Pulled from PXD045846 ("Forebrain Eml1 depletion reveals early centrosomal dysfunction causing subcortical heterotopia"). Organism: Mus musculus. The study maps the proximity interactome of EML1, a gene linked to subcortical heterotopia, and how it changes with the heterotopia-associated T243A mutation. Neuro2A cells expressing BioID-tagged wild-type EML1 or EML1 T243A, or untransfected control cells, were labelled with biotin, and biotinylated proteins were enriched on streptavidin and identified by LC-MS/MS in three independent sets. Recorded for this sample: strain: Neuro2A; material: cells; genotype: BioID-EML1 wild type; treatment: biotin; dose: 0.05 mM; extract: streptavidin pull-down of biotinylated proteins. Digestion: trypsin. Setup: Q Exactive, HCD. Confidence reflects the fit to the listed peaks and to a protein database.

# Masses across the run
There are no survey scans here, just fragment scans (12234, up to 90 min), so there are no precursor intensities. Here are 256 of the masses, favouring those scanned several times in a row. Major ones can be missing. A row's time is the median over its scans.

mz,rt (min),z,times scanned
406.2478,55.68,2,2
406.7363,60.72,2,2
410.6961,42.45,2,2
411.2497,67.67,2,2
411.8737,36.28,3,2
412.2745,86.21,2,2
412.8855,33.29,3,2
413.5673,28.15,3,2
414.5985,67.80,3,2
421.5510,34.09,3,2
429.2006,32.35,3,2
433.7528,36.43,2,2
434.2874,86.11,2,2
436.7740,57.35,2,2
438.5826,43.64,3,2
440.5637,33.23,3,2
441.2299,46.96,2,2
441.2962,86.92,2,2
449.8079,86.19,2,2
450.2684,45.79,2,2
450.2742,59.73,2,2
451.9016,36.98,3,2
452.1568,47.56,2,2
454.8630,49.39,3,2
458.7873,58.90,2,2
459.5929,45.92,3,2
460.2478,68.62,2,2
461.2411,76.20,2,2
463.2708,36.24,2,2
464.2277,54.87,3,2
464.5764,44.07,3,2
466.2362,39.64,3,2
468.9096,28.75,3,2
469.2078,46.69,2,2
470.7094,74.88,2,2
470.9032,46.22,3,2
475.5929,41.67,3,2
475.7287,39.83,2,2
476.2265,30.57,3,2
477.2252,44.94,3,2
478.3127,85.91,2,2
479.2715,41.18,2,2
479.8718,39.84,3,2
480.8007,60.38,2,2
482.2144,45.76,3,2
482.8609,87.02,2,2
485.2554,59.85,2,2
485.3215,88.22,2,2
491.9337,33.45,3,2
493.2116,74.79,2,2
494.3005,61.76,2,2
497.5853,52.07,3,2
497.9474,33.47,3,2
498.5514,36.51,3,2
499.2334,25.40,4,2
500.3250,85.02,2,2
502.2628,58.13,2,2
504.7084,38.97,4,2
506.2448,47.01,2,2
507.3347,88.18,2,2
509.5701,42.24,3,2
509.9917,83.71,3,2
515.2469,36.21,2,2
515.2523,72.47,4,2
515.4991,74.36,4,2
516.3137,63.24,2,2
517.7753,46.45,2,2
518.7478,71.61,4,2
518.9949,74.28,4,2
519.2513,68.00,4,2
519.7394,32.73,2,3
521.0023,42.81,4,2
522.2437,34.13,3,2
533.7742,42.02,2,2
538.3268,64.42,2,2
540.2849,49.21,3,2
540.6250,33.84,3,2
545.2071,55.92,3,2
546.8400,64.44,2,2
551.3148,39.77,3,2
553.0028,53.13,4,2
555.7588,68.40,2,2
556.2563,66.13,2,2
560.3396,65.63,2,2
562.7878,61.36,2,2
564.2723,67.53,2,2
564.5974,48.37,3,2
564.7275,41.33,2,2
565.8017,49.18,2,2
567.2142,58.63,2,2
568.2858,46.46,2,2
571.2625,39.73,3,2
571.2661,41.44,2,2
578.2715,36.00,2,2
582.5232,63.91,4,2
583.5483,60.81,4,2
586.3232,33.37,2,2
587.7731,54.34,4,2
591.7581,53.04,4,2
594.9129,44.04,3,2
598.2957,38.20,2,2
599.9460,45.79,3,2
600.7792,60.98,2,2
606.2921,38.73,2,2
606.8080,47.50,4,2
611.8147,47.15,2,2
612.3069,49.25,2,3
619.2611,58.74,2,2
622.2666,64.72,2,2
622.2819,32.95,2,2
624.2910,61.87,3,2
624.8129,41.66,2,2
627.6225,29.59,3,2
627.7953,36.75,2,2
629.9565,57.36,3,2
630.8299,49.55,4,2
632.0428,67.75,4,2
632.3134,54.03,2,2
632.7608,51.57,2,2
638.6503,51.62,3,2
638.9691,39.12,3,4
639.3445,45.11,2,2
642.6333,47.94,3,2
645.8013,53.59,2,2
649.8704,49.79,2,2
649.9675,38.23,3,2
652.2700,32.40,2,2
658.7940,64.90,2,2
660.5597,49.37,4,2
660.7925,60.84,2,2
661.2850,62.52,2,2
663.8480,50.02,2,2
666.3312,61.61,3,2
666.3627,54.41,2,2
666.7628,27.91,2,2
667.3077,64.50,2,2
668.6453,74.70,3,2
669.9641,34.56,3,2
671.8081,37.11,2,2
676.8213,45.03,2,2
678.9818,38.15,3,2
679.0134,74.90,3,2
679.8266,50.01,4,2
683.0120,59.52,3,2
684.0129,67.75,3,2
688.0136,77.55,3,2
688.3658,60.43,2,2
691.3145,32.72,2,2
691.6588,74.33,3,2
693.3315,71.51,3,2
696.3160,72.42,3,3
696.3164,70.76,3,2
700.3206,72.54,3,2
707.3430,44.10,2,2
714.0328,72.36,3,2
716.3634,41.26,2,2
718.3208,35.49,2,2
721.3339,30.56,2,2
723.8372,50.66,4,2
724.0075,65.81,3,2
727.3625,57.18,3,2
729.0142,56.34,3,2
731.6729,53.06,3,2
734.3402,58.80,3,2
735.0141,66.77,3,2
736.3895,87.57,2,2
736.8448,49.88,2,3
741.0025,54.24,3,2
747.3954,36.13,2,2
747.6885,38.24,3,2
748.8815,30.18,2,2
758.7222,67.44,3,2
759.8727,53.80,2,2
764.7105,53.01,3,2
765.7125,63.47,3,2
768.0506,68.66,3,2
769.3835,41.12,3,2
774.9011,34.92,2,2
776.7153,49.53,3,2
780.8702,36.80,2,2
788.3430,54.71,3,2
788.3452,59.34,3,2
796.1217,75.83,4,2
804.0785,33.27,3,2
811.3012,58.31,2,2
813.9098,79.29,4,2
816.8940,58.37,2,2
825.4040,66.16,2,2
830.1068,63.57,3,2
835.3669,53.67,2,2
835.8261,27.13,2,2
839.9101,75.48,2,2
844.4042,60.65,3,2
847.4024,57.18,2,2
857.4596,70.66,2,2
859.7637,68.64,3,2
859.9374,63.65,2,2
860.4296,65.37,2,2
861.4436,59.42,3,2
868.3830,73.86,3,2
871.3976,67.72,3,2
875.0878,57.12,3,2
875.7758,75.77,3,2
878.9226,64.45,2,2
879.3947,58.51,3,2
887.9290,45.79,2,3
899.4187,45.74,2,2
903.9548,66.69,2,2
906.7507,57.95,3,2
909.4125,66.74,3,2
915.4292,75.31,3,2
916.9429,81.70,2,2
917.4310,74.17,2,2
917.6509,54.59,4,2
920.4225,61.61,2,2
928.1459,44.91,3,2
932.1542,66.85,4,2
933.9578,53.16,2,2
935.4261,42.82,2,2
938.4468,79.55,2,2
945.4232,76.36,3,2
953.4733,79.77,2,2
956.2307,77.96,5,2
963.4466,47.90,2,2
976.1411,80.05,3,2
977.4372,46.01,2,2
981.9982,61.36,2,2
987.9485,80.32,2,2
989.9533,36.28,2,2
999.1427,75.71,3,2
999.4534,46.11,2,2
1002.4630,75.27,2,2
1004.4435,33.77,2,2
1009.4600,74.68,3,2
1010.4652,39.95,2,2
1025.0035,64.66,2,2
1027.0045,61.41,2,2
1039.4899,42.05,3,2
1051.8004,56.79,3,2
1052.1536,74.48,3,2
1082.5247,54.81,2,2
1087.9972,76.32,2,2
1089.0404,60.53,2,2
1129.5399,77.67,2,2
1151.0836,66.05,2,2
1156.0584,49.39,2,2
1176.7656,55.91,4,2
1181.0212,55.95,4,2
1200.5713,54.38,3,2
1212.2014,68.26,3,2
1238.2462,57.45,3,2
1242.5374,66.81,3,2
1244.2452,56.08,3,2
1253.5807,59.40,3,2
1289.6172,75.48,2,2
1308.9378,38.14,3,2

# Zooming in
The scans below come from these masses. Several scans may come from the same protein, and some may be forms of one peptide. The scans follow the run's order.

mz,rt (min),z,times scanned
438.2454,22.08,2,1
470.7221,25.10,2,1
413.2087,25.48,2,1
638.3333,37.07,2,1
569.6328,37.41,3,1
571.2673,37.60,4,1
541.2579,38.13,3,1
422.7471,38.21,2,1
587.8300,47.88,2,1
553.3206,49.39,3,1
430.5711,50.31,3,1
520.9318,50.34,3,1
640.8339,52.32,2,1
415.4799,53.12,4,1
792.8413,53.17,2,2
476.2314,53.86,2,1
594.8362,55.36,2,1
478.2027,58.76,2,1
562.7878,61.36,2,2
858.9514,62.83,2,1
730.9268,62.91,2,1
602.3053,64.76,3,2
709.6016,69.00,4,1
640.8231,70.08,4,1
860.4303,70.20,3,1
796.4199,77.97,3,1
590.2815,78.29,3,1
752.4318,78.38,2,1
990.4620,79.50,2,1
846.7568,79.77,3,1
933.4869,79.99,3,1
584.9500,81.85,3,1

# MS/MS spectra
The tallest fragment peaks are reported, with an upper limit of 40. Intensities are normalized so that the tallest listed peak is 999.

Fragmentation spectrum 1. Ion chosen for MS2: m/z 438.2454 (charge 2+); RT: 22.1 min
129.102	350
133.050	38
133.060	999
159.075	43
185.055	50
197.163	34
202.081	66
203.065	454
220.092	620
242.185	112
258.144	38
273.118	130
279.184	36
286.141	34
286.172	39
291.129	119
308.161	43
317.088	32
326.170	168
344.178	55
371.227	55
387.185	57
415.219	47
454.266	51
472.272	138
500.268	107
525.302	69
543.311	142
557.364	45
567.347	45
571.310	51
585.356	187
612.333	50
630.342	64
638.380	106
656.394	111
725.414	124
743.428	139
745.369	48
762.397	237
Ions assigned: 133.06 y1, 159.08 internal AS, 202.08 y2-18, 203.07 y2-17, 220.09 y2, 258.14 internal ASV, 525.30 b6-18, 543.31 b6, 638.38 b7-18, 656.39 b7, 725.41 b8-18, 743.43 b8
Leading candidate: AASVTILSN
Match probability: 60%
Runners-up: anything else, 40%

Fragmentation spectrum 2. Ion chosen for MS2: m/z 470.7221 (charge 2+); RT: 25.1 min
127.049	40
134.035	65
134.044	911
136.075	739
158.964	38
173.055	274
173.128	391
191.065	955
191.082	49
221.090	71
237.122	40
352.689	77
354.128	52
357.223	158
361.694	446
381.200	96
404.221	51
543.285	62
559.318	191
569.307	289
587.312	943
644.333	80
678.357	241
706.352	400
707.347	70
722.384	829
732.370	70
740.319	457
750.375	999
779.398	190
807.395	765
Ions assigned: 134.04 y1, 136.08 imm(Y), 173.06 y2-18, 173.13 a2, 191.07 y2, 221.09 internal YG, 354.13 y3, 357.22 b3, 559.32 a5, 569.31 b5-18, 587.31 b5, 722.38 a6, 732.37 b6-18, 740.32 y6, 750.38 b6, 779.40 a7, 807.40 b7
Leading candidate: SLRTEYGD
Match probability: 99%

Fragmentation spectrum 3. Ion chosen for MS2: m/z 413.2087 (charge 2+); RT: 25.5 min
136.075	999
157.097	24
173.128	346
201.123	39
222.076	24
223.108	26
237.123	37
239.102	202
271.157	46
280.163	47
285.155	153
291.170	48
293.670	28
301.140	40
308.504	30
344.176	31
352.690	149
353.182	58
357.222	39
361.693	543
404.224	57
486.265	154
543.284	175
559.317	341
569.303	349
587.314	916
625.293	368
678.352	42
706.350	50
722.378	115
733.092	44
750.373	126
Relative to scan 2, the neutral mass is about 115.03 Da lighter. The peaks in common include scan 2's b3, b5 and b6. Moved by the same mass: scan 2's y3 to 239.10 (y2 here), y6 to 625.29 (y5 here).
Ions assigned: 136.08 imm(Y), 173.13 a2, 201.12 b2, 239.10 y2, 285.16 b5-18(2+), 357.22 b3, 559.32 a5, 569.30 b5-18, 587.31 b5, 625.29 y5, 722.38 a6, 750.37 b6
Leading candidate: SLRTEYG
Match probability: 85%
Runners-up: anything else, 15%

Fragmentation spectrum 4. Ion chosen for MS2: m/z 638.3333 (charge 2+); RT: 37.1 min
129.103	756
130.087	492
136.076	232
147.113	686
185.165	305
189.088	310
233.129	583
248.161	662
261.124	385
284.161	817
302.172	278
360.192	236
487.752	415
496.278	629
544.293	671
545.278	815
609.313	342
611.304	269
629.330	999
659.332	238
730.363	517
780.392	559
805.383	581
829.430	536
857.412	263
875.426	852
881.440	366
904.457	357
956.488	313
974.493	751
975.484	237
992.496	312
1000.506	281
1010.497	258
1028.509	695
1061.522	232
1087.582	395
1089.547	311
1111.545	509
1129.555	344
Ions assigned: 129.10 y1-18, 130.09 y1-17, 136.08 imm(Y), 147.11 y1, 248.16 y2, 629.33 b5, 1010.50 b9-18, 1028.51 b9, 1111.55 b10-18, 1129.56 b10
Leading candidate: KTVHYNPTSTK
Match probability: 40%
Runners-up: anything else, 60%

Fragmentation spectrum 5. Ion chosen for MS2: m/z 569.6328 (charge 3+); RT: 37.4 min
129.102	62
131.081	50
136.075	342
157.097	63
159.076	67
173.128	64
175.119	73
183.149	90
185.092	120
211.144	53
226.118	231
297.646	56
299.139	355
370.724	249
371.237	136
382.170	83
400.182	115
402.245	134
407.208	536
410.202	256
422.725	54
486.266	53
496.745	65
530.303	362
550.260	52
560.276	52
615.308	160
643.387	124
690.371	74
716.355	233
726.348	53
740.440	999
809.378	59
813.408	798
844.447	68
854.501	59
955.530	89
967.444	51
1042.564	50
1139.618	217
Ions assigned: 131.08 a2, 159.08 b2, 175.12 y1, 370.72 y6(2+), 400.18 internal QPSS, 402.25 y3, 410.20 internal PSPQ, 530.30 y4, 550.26 b6-18, 643.39 y5, 740.44 y6, 955.53 y8, 967.44 b10, 1042.56 y9, 1139.62 y10
Leading candidate: ASPSPQPSSQPLQINR
Match probability: 99%
Likely co-fragmented peptide: YYPTEDVPR/2 at m/z 570.27, with 371.24 y3, 486.27 y4, 615.31 y5, 716.36 y6, 813.41 y7

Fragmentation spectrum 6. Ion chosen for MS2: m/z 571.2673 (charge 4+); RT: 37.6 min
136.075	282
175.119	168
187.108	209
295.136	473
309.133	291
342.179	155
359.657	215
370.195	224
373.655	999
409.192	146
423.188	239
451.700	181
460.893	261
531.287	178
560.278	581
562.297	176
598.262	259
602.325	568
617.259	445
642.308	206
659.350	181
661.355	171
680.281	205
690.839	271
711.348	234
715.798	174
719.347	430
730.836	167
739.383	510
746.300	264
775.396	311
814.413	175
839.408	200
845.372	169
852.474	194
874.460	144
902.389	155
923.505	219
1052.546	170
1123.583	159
Ions assigned: 136.08 imm(Y), 175.12 y1, 309.13 b4(2+), 370.20 y6(2+), 373.66 b5(2+), 423.19 b6(2+), 451.70 b7(2+), 460.89 y12(3+), 531.29 y4, 562.30 y10(2+), 602.33 y5, 617.26 b4, 642.31 y11(2+), 680.28 b11(2+), 690.84 y12(2+), 715.80 b12(2+), 719.35 y13(2+), 739.38 y6, 746.30 b5, 845.37 b6, 852.47 y7, 902.39 b7, 923.51 y8, 1052.55 y9, 1123.58 y10
Leading candidate: RYC[Carbamidomethyl]HEVGPC[Carbamidomethyl]AEALHAQVER
Match probability: 99%
Likely co-fragmented peptide: AHLM[Oxidation]EIQVNGGTVAEK/3 at m/z 571.62, with 598.26 b5, 661.36 y7, 711.35 b6, 775.40 y8, 839.41 b7, 874.46 y9

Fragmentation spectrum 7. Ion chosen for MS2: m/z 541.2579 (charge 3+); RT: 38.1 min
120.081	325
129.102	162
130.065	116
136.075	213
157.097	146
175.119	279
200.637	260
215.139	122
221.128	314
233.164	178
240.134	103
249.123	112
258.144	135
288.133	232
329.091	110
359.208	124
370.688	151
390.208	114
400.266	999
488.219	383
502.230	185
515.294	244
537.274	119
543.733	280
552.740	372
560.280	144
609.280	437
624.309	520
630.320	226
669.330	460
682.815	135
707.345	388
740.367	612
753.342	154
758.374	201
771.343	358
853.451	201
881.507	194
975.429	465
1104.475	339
Ions assigned: 120.08 imm(F), 129.10 a2, 157.10 b2, 175.12 y1, 200.64 y3(2+), 221.13 internal TF-28, 240.13 b3-18, 249.12 internal TF, 258.14 b3, 370.69 y6-18(2+), 400.27 y3, 488.22 y8(2+), 515.29 y4, 543.73 y9-18(2+), 552.74 y9(2+), 609.28 y10(2+), 630.32 y5, 682.82 y11(2+), 740.37 y6-18, 753.34 y13-17(2+), 758.37 y6, 975.43 y8, 1104.48 y9
Leading candidate: VGTFLEGC[Carbamidomethyl]QDDPKR
Match probability: 99%

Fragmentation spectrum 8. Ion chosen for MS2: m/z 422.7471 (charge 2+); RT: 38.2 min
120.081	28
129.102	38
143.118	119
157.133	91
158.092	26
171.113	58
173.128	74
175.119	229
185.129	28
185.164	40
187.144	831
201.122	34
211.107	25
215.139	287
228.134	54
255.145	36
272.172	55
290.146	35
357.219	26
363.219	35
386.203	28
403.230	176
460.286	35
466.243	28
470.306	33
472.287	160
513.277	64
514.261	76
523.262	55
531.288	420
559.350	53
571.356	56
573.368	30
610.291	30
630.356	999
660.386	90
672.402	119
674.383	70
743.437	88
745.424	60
Ions assigned: 158.09 y1-17, 175.12 y1, 187.14 a2, 215.14 b2, 228.13 internal VQ, 290.15 y2, 363.22 y6-18(2+), 386.20 y3-17, 403.23 y3, 513.28 y4-18, 514.26 y4-17, 531.29 y4, 630.36 y5, 743.44 y6
Leading candidate: TLVQLDR
Match probability: 99%

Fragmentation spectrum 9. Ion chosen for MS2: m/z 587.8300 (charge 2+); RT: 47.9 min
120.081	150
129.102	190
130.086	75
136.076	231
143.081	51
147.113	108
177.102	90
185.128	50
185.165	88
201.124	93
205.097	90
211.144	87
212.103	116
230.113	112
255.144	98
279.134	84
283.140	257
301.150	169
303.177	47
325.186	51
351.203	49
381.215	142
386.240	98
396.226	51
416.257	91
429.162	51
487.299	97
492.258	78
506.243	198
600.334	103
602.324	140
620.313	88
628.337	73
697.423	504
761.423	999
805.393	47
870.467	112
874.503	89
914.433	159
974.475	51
Ions assigned: 129.10 y1-18, 130.09 y1-17, 143.08 b2, 147.11 y1, 212.10 b3-18, 230.11 b3, 283.14 b4-18, 301.15 b4, 381.22 y7(2+), 396.23 b5-18, 697.42 y7-64, 761.42 y7, 874.50 y8
Leading candidate: AASALPALVM[Oxidation]SK
Match probability: 80%
Runners-up: AASALP[Oxidation]ALVMSK, 5%; anything else, 15%
These differ only in where the modification sits.

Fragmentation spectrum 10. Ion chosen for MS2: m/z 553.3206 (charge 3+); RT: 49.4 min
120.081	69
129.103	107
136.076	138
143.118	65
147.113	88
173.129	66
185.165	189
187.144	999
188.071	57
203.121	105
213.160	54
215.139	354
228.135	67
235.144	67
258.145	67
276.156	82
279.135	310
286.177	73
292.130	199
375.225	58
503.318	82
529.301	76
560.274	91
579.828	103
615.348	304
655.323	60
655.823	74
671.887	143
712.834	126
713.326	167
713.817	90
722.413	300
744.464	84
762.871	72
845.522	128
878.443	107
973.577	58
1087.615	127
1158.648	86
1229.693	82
Ions assigned: 129.10 y1-18, 147.11 y1, 187.14 a2, 215.14 b2, 258.15 y2-18, 276.16 y2, 286.18 internal TLA, 375.23 y3, 503.32 y4, 579.83 y10(2+), 615.35 y11(2+), 671.89 y12(2+), 722.41 y13(2+), 744.46 y6, 973.58 y8, 1087.62 y9, 1158.65 y10, 1229.69 y11
Leading candidate: TLTLAANQTLQKVEK
Match probability: 75%
Runners-up: anything else, 25%

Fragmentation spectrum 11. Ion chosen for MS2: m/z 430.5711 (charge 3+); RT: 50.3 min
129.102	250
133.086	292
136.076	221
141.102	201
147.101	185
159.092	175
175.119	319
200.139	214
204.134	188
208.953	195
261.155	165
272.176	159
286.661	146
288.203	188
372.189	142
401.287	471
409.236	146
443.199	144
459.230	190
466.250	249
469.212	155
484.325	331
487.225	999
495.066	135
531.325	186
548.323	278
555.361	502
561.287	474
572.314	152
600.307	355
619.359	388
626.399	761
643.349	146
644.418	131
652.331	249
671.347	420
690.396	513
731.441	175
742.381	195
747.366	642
Ions assigned: 175.12 y1, 288.20 y2, 401.29 y3, 409.24 prec-64(3+), 459.23 a4, 469.21 b4-18, 484.33 y4-64, 487.23 b4, 548.32 y4, 555.36 y5-64, 572.31 a5, 600.31 b5, 619.36 y5, 626.40 y6-64, 643.35 a6, 671.35 b6, 690.40 y6, 742.38 b7
Leading candidate: DRNTLAAM[Oxidation]LIR
Match probability: 99%

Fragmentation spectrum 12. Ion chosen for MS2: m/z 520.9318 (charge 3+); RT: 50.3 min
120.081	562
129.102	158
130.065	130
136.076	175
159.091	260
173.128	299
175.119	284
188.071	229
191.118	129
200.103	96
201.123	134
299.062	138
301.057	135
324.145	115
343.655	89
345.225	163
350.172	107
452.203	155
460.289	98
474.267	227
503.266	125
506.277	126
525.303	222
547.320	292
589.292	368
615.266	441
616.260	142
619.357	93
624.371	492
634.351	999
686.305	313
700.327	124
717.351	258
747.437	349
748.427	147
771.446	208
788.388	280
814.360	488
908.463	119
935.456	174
Ions assigned: 136.08 imm(Y), 159.09 imm(W), 173.13 internal IS-28, 175.12 y1, 200.10 internal AQ, 201.12 internal IS, 324.15 b2, 343.66 b6(2+), 452.20 b4, 460.29 y4, 547.32 y5, 615.27 b5, 634.35 y6, 686.31 b6, 747.44 y7, 814.36 b7
Leading candidate: HWGAYAQISSTAIR
Match probability: 90%

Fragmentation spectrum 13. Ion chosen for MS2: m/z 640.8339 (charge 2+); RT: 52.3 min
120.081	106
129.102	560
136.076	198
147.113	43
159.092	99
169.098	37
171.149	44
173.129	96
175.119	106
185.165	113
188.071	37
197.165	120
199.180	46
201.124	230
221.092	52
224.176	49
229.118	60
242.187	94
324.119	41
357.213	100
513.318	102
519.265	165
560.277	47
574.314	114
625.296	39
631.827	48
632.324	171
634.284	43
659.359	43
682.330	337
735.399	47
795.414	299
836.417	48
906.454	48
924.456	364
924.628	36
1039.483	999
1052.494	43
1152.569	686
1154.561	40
Ions assigned: 136.08 imm(Y), 159.09 imm(W), 175.12 y1, 201.12 internal LD-28, 221.09 internal YG, 224.18 b2-18, 229.12 internal LD, 242.19 b2, 357.21 b3, 519.27 y4, 631.83 prec-18(2+), 632.32 prec-17(2+), 682.33 y5, 795.41 y6, 906.45 y7-18, 924.46 y7, 1039.48 y8, 1152.57 y9
Leading candidate: KLDELYGTWR
Match probability: 99%

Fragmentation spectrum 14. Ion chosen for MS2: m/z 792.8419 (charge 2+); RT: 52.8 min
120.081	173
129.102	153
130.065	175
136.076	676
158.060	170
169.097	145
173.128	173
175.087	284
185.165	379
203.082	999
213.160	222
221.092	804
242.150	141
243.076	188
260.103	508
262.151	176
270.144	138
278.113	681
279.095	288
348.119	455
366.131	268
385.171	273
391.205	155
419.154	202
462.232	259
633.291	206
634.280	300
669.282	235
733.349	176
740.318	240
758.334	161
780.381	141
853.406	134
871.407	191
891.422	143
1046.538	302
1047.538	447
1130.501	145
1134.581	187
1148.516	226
Ions assigned: none
Leading candidate: unassigned

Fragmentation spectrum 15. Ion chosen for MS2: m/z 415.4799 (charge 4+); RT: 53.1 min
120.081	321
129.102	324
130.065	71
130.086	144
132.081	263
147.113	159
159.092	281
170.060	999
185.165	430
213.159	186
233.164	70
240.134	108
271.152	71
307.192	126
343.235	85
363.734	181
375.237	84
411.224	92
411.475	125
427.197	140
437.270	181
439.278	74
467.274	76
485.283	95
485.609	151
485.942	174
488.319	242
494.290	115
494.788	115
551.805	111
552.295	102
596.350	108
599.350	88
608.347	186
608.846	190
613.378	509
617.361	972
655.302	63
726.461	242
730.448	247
Ions assigned: 120.08 imm(F), 129.10 y1-18, 130.09 y1-17, 147.11 y1, 159.09 imm(W), 307.19 y5(2+), 343.24 y3, 363.73 y6(2+), 411.22 prec-17(4+), 411.48 prec-17(4+) 13C, 427.20 b3-17, 437.27 y7(2+), 467.27 internal NRPV, 494.29 y8(2+), 494.79 y8(2+) 13C, 551.81 y9(2+), 596.35 y5-17, 608.35 y10(2+), 608.85 y10(2+) 13C, 613.38 y5, 655.30 b5-17, 726.46 y6
Leading candidate: WEKLDNFINRPVK
Match probability: 99%

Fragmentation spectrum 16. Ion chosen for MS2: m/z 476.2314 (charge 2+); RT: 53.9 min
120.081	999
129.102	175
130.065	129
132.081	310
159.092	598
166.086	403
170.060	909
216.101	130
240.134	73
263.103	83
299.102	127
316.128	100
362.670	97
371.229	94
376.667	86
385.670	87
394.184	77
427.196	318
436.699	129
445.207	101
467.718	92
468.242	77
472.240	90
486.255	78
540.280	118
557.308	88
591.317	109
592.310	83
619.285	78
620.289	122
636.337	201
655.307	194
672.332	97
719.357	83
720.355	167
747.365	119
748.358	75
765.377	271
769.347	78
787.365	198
Ions assigned: 120.08 imm(F), 159.09 imm(W), 166.09 y1, 263.10 y2-17, 316.13 b2, 371.23 internal EKL, 427.20 b3-17, 467.72 prec-17(2+), 486.26 internal EKLD, 540.28 b4-17, 557.31 b4, 636.34 y5, 655.31 b5-17, 672.33 b5, 747.37 y6-18, 765.38 y6, 769.35 b6-17
Leading candidate: WEKLDNF
Match probability: 99%

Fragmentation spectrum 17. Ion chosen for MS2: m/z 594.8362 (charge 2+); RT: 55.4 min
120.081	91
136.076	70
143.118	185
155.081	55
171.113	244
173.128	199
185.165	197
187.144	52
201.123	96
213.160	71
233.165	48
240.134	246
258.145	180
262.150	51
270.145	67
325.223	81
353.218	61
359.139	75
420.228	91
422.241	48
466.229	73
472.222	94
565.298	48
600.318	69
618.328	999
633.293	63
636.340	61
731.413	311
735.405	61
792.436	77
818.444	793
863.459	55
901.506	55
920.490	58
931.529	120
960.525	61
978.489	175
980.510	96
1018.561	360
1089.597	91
Ions assigned: 143.12 a2, 171.11 b2, 173.13 internal SL-28, 201.12 internal SL, 240.13 b3-18, 258.15 b3, 353.22 b4-18, 359.14 internal GGM[Oxidation]P, 618.33 y6, 731.41 y7, 818.44 y8, 931.53 y9, 1018.56 y10
Leading candidate: IGSLSLGGM[Oxidation]PIK
Match probability: 75%
Runners-up: anything else, 25%

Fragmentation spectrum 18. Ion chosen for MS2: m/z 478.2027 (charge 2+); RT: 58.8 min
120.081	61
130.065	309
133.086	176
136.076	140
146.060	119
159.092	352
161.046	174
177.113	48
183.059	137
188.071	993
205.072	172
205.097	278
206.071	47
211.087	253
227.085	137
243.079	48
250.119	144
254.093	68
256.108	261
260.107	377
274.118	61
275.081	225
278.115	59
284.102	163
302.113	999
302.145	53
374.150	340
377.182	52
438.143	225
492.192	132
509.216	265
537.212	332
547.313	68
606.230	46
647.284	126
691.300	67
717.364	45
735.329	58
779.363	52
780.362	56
Ions assigned: 136.08 imm(Y), 159.09 imm(W), 205.10 y1, 260.11 b2, 302.11 y2-18, 374.15 b3, 377.18 internal NYV, 438.14 internal C[Carbamidomethyl]NY, 509.22 a4, 537.21 b4
Leading candidate: VC[Carbamidomethyl]NYVDW
Match probability: 90%

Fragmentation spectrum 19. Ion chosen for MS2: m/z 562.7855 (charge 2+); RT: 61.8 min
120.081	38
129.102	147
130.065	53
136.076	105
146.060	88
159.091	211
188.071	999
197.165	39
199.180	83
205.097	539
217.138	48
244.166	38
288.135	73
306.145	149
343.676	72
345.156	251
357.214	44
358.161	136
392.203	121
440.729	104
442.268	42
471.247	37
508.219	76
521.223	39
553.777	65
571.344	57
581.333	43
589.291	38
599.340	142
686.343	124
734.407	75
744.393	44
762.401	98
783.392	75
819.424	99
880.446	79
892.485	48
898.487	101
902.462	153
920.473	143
Ions assigned: 136.08 imm(Y), 159.09 imm(W), 205.10 y1, 288.14 y2-18, 306.15 y2, 345.16 y3-18, 357.21 b3, 358.16 internal LDE, 471.25 internal LDEL, 508.22 y4-18, 521.22 internal DELY, 553.78 prec-18(2+), 571.34 a5, 581.33 b5-18, 599.34 b5, 734.41 a6, 744.39 b6-18, 762.40 b6, 819.42 b7, 902.46 b8-18, 920.47 b8
Leading candidate: KLDELYGTW
Match probability: 99%

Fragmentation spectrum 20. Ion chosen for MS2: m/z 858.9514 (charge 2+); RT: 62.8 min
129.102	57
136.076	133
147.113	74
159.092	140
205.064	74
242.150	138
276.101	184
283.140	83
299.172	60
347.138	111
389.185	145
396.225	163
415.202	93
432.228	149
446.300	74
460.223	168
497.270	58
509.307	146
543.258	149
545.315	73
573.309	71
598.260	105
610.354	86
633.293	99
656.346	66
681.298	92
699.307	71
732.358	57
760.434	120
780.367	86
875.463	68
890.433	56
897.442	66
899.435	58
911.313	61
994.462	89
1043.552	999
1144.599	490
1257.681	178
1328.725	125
Ions assigned: 129.10 y1-18, 147.11 y1, 159.09 imm(W), 205.06 internal GM[Oxidation], 242.15 b3, 276.10 internal AGM[Oxidation], 347.14 internal AGM[Oxidation]A, 389.19 b4, 396.23 b5-64, 432.23 a5, 446.30 y4, 460.22 b5, 509.31 b6-64, 545.32 a6, 573.31 b6, 598.26 internal PADWQ, 610.35 b7-64, 656.35 b7-18, 699.31 internal PADWQT, 760.43 y6, 875.46 y7, 1043.55 y9, 1144.60 y10, 1257.68 y11, 1328.73 y12
Leading candidate: LAGM[Oxidation]ALTPADWQTVVK
Match probability: 99%

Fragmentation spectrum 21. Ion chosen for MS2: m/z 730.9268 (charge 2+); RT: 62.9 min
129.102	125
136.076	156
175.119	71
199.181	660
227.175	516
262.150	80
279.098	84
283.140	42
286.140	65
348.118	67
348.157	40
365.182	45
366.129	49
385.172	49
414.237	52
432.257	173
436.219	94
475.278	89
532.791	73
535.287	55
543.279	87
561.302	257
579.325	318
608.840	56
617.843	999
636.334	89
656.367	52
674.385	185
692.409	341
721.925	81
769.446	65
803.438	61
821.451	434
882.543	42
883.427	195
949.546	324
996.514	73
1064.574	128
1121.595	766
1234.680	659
Ions assigned: 175.12 y1, 199.18 a2, 227.18 b2, 262.15 y2, 286.14 internal IGD, 414.24 internal IGDK, 432.26 y4, 475.28 y8(2+), 532.79 y9(2+), 561.30 y10(2+), 579.33 y5, 608.84 y11-18(2+), 617.84 y11(2+), 674.39 y12(2+), 692.41 y6, 721.93 prec-18(2+), 769.45 b7, 803.44 y7-18, 821.45 y7, 949.55 y8, 1064.57 y9, 1121.60 y10, 1234.68 y11
Leading candidate: LIIGDKEIFGISR
Match probability: 99%

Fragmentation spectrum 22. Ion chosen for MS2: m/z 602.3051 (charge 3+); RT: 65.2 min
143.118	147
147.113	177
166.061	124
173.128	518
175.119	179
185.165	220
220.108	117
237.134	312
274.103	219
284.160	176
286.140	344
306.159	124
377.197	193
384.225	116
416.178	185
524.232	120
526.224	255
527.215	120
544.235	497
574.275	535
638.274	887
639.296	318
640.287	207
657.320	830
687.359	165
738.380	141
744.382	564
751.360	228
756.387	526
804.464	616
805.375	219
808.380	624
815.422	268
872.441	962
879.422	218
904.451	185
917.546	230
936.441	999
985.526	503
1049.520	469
Ions assigned: 175.12 y1, 274.10 b3, 306.16 y2, 377.20 y3, 384.23 internal AAQI, 416.18 b5, 524.23 y4, 526.22 b6-18, 527.22 b6-17, 544.24 b6, 574.28 y5-64, 638.27 y5, 640.29 b7-17, 657.32 b7, 687.36 y6-64, 738.38 b8-18, 744.38 y7-64, 751.36 y6, 756.39 b8, 808.38 y7, 815.42 y8-64, 872.44 y9-64, 879.42 y8, 936.44 y9, 985.53 y10-64, 1049.52 y10
Leading candidate: TGDAAQIVIGAGINM[Oxidation]AMR
Match probability: 98%

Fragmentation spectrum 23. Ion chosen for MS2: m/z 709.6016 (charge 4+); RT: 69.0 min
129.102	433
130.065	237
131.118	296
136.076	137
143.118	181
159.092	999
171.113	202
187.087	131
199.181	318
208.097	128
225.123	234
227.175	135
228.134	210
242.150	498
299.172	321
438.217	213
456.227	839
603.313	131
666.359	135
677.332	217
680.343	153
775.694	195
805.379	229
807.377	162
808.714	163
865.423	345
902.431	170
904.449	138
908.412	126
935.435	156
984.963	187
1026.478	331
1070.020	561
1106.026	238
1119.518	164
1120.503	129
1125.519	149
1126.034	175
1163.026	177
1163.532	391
Ions assigned: none
Leading candidate: no reliable match

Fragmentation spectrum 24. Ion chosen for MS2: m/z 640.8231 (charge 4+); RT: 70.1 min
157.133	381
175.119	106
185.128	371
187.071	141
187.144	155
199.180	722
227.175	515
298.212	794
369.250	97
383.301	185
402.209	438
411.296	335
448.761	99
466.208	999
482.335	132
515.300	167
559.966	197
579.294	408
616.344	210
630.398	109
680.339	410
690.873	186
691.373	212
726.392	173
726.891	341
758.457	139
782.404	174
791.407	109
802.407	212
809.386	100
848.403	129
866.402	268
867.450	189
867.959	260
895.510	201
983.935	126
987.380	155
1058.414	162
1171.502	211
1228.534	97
Ions assigned: 157.13 internal IA-28, 175.12 y1, 185.13 internal IA, 187.07 internal AN[Deamidated], 199.18 a2, 227.18 b2, 298.21 b3, 369.25 internal ALLA, 383.30 a4, 402.21 y4-64, 411.30 b4, 466.21 y4, 579.29 y5, 616.34 y6-64, 680.34 y6, 791.41 b15(2+), 802.41 y8-64, 809.39 y7, 866.40 y8, 867.45 b17-18(2+), 867.96 b17-18(2+) 13C
Leading candidate: LIALLAN[Deamidated]GEFHSGEQLGETLGM[Oxidation]SR
Match probability: 85%
Runners-up: anything else, 15%

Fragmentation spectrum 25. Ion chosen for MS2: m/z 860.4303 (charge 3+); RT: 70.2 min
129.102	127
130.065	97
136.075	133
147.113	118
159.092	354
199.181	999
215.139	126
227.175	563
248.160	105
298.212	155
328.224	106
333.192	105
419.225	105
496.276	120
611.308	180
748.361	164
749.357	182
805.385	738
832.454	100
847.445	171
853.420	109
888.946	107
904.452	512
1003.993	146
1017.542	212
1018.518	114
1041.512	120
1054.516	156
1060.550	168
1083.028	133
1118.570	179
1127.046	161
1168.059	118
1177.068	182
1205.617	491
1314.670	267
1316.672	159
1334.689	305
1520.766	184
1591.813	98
Ions assigned: none
Leading candidate: no confident match

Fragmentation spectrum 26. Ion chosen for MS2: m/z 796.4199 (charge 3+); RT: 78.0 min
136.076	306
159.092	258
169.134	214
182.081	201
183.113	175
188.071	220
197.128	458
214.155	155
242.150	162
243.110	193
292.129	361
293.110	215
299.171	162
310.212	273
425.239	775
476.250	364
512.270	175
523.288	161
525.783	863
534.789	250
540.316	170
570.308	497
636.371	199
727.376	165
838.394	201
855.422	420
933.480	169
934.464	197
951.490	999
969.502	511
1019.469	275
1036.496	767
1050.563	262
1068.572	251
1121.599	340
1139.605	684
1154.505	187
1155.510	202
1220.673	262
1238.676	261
Ions assigned: 136.08 imm(Y), 169.13 internal PV-28, 182.08 y1, 197.13 internal PV, 214.16 a2, 242.15 b2, 243.11 internal NQ, 292.13 y2-18, 293.11 y2-17, 299.17 internal LGQ, 310.21 internal VLP, 425.24 internal PVID, 512.27 internal PVIDS, 523.29 b5-17, 540.32 b5, 636.37 b6-17, 951.49 b10-18, 969.50 b10, 1019.47 y9-17, 1036.50 y9, 1050.56 b11-18, 1068.57 b11, 1121.60 b12-18, 1139.61 b12, 1220.67 b13-18, 1238.68 b13
Leading candidate: QILGQLDGGSVAVLPVIDSTNQY
Match probability: 90%

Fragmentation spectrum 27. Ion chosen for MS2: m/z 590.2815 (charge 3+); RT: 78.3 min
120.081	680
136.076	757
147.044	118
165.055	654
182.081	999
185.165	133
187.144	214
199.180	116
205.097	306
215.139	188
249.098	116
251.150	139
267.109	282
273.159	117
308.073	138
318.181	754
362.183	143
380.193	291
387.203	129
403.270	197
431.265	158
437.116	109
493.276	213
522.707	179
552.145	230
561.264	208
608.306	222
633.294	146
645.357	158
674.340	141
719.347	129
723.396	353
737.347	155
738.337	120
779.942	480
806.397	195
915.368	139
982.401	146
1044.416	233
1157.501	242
Ions assigned: 120.08 imm(F), 136.08 imm(Y), 182.08 y1, 205.10 b2, 249.10 internal HE-18, 251.15 internal IH, 267.11 internal HE, 308.07 internal C[Carbamidomethyl]M[Oxidation], 318.18 b3, 362.18 internal IHE-18, 380.19 internal IHE, 387.20 internal IIC[Carbamidomethyl], 403.27 a4, 431.27 b4, 437.12 internal C[Carbamidomethyl]M[Oxidation]E, 493.28 internal LIHE, 552.15 internal C[Carbamidomethyl]M[Oxidation]ED, 561.26 y4, 738.34 b6, 982.40 b8
Leading candidate: FGIIC[Carbamidomethyl]M[Oxidation]EDLIHEIY
Match probability: 99%

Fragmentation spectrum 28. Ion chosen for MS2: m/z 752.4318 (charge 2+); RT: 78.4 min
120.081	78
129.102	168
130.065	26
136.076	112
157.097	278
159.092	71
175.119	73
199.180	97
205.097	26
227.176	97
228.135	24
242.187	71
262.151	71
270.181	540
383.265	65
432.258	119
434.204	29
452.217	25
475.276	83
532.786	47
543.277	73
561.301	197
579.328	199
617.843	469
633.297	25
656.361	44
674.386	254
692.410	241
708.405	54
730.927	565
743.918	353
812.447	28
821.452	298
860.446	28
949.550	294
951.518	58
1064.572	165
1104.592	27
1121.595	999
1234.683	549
Compared with scan 21, this peptide measures about 43.01 Da heavier. Recurring here: that scan's y8(2+), y9, y9(2+), y10, y10(2+), y11, y11(2+) and y12(2+). Moved by the same mass: that scan's b2 to 270.18, b7 to 812.45.
Ions assigned: 120.08 imm(F), 129.10 a1, 157.10 b1, 175.12 y1, 199.18 internal II-28, 205.10 internal FG, 227.18 internal II, 242.19 a2, 262.15 y2, 270.18 b2, 383.27 b3, 432.26 y4, 475.28 y8(2+), 532.79 y9(2+), 561.30 y10(2+), 579.33 y5, 617.84 y11(2+), 674.39 y12(2+), 692.41 y6, 743.92 prec-17(2+), 812.45 b7, 821.45 y7, 949.55 y8, 1064.57 y9, 1121.60 y10, 1234.68 y11
Leading candidate: [Carbamyl]-LIIGDKEIFGISR
Match probability: 85%
Runners-up: anything else, 15%

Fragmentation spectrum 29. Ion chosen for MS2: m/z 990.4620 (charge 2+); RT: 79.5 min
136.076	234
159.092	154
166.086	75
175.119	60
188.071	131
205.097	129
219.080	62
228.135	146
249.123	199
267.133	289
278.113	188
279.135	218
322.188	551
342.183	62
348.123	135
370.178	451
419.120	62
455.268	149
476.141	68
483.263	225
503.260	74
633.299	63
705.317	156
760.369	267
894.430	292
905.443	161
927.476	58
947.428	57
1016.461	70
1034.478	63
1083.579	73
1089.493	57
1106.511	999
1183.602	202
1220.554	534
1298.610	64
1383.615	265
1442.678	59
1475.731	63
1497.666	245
Ions assigned: 136.08 imm(Y), 175.12 y1, 228.14 internal IN, 278.11 internal NY, 322.19 y2, 342.18 a3, 370.18 b3, 455.27 a4, 483.26 b4, 760.37 b6, 894.43 y7, 1089.49 y9-17, 1106.51 y9, 1220.55 y10, 1383.62 y11, 1497.67 y12
Leading candidate: C[Pyro-carbamidomethyl]LLINYNPDSQELDFR
Match probability: 70%
Runners-up: anything else, 30%

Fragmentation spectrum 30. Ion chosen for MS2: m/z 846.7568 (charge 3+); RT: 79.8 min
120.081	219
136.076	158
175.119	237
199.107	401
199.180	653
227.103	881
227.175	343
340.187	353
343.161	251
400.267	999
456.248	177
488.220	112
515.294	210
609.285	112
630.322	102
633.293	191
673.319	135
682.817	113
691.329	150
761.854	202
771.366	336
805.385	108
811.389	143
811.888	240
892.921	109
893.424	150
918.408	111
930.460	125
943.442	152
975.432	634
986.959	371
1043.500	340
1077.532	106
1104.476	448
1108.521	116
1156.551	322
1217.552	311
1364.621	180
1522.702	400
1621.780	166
Relative to scan 7, this peptide measures about 916.50 Da heavier. Recurring here: scan 7's y3, y4, y5, y8, y8(2+), y9, y10(2+) and y11(2+).
Ions assigned: 120.08 imm(F), 136.08 imm(Y), 175.12 y1, 199.11 internal PE-28, 199.18 a2, 227.10 internal PE, 227.18 b2, 340.19 internal IPE, 400.27 y3, 488.22 y8(2+), 515.29 y4, 609.29 y10(2+), 630.32 y5, 682.82 y11(2+), 691.33 internal PEISTY, 761.85 y13(2+), 771.37 y20(3+), 811.39 y14(2+), 811.89 y14(2+) 13C, 892.92 y15(2+), 893.42 y15(2+) 13C, 918.41 y7, 943.44 y16(2+), 975.43 y8, 986.96 y17(2+), 1043.50 y18(2+), 1104.48 y9, 1156.55 y20(2+), 1217.55 y10, 1364.62 y11, 1522.70 y13, 1621.78 y14
Leading candidate: IIPEISTYVGTFLEGC[Carbamidomethyl]QDDPKR
Match probability: 99%

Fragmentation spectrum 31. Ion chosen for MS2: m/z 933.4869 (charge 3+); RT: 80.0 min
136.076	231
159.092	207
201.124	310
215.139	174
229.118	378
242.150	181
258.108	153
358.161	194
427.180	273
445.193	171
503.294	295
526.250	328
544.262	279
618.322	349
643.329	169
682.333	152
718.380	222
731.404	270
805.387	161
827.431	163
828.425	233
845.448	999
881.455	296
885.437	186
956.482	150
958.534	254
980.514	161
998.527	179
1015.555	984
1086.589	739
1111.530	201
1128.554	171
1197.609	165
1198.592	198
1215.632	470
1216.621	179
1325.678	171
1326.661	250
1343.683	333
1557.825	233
Ions assigned: 159.09 imm(W), 201.12 a2, 215.14 y2-18, 229.12 b2, 242.15 internal LQ, 258.11 internal QE, 358.16 b3, 427.18 b4-18, 445.19 b4, 503.29 y4, 526.25 b5-18, 544.26 b5, 618.32 y5, 643.33 b6, 731.40 y6, 827.43 y7-18, 828.43 y7-17, 845.45 y7, 885.44 b8, 958.53 y8, 998.53 y9-17, 1015.56 y9, 1086.59 y10, 1215.63 y11, 1325.68 y12-18, 1326.66 y12-17, 1343.68 y12, 1557.83 y14
Leading candidate: VEESVVNQGWITLQEAGINLDRNTL
Match probability: 90%

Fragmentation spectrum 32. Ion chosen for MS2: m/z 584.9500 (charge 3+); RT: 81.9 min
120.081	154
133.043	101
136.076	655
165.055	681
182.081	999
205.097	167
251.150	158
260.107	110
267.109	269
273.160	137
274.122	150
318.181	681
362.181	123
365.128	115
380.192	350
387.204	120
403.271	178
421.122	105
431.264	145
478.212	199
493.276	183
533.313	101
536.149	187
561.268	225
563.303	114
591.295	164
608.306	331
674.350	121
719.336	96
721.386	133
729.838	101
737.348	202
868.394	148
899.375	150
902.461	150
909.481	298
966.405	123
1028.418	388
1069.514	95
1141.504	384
Relative to scan 27, the neutral mass is about 15.99 Da lighter. Recurring here: that scan's b2, b3, b4, y1 and y4. Shifted by that mass: that scan's b8 to 966.41.
Ions assigned: 120.08 imm(F), 133.04 imm(C(cam)), 136.08 imm(Y), 182.08 y1, 205.10 b2, 318.18 b3, 362.18 internal IHE-18, 380.19 internal IHE, 387.20 internal IIC[Carbamidomethyl], 403.27 a4, 421.12 internal C[Carbamidomethyl]ME, 431.26 b4, 493.28 internal LIHE, 536.15 internal C[Carbamidomethyl]MED, 561.27 y4, 563.30 a5, 591.30 b5, 674.35 y5, 729.84 b12(2+), 902.46 y7, 966.41 b8
Leading candidate: FGIIC[Carbamidomethyl]MEDLIHEIY
Match probability: 99%

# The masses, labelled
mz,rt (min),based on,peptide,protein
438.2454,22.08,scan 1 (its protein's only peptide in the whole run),AASVTILSN (uncertain),"Adgrv1, if the peptide is right (rests on one peptide)"
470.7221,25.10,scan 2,SLRTEYGD,Aldh18a1
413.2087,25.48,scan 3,SLRTEYG,Aldh18a1
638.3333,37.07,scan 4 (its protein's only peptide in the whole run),KTVHYNPTSTK (only a guess),"Plk3, if the peptide is right (rests on one peptide)"
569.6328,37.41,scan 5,ASPSPQPSSQPLQINR,Eml4
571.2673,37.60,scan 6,RYC[Carbamidomethyl]HEVGPC[Carbamidomethyl]AEALHAQVER,Mybbp1a
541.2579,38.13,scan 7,VGTFLEGC[Carbamidomethyl]QDDPKR,Mybbp1a
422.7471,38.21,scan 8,TLVQLDR,Iap (or a close relative)
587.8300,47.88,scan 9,AASALPALVM[Oxidation]SK (site uncertain),Rpl4
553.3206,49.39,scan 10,TLTLAANQTLQKVEK (uncertain),-
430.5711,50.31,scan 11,DRNTLAAM[Oxidation]LIR,"birA of Escherichia coli, a contaminant"
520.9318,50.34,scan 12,HWGAYAQISSTAIR,Iap
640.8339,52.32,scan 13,KLDELYGTWR,Rpl4
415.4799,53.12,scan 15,WEKLDNFINRPVK,"birA of Escherichia coli, a contaminant"
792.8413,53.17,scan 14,not assigned,-
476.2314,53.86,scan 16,WEKLDNF,"birA of Escherichia coli, a contaminant"
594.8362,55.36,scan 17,IGSLSLGGM[Oxidation]PIK (uncertain),-
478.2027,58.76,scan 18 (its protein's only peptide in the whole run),VC[Carbamidomethyl]NYVDW,Try4 (or a close relative) (rests on one peptide)
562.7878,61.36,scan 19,KLDELYGTW,Rpl4
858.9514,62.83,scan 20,LAGM[Oxidation]ALTPADWQTVVK,Iap
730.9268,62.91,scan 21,LIIGDKEIFGISR,"birA of Escherichia coli, a contaminant"
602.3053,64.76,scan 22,TGDAAQIVIGAGINM[Oxidation]AMR,"birA of Escherichia coli, a contaminant"
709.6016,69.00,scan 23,not assigned,-
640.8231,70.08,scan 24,LIALLAN[Deamidated]GEFHSGEQLGETLGM[Oxidation]SR,"birA of Escherichia coli, a contaminant"
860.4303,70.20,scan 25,not assigned,-
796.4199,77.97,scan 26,QILGQLDGGSVAVLPVIDSTNQY,"birA of Escherichia coli, a contaminant"
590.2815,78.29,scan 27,FGIIC[Carbamidomethyl]M[Oxidation]EDLIHEIY,Rpl7
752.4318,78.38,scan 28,[Carbamyl]-LIIGDKEIFGISR,"birA of Escherichia coli, a contaminant"
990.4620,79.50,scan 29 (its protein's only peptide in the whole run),C[Pyro-carbamidomethyl]LLINYNPDSQELDFR (uncertain),"Ppan, if the peptide is right (rests on one peptide)"
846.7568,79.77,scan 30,IIPEISTYVGTFLEGC[Carbamidomethyl]QDDPKR,Mybbp1a
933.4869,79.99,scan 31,VEESVVNQGWITLQEAGINLDRNTL,"birA of Escherichia coli, a contaminant"
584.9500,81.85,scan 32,FGIIC[Carbamidomethyl]MEDLIHEIY,Rpl7

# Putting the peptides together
- Scans 2 and 3: 2 peptides of Delta-1-pyrroline-5-carboxylate synthase (Aldh18a1, Q9Z110). These scans cover residues 663-670 of its 795 residues.
- Scans 6, 7 and 30: 3 peptides of Myb-binding protein 1A (Mybbp1a, Q7TPV4). These scans cover residues 346-367 and 888-906 of its 1344 residues.
- Scans 8, 12 and 20: 3 peptides of IgE-binding protein (Iap, P03975). These scans cover residues 255-277 and 334-347 of its 557 residues. 1 of the peptides could also come from a close relative.
- Scans 9, 13 and 19: 3 peptides of Large ribosomal subunit protein uL4 (Rpl4, Q9D8E6). These scans cover residues 129-140 and 259-268 of its 419 residues.
- Scans 11, 15, 16, 21, 22, 24, 26, 28 and 31: 8 peptides of Bifunctional ligase/repressor BirA (birA, P06709, Escherichia coli), a common contaminant. These scans cover residues 10-33, 71-93, 195-212, 214-244 and 265-290 of its 321 residues.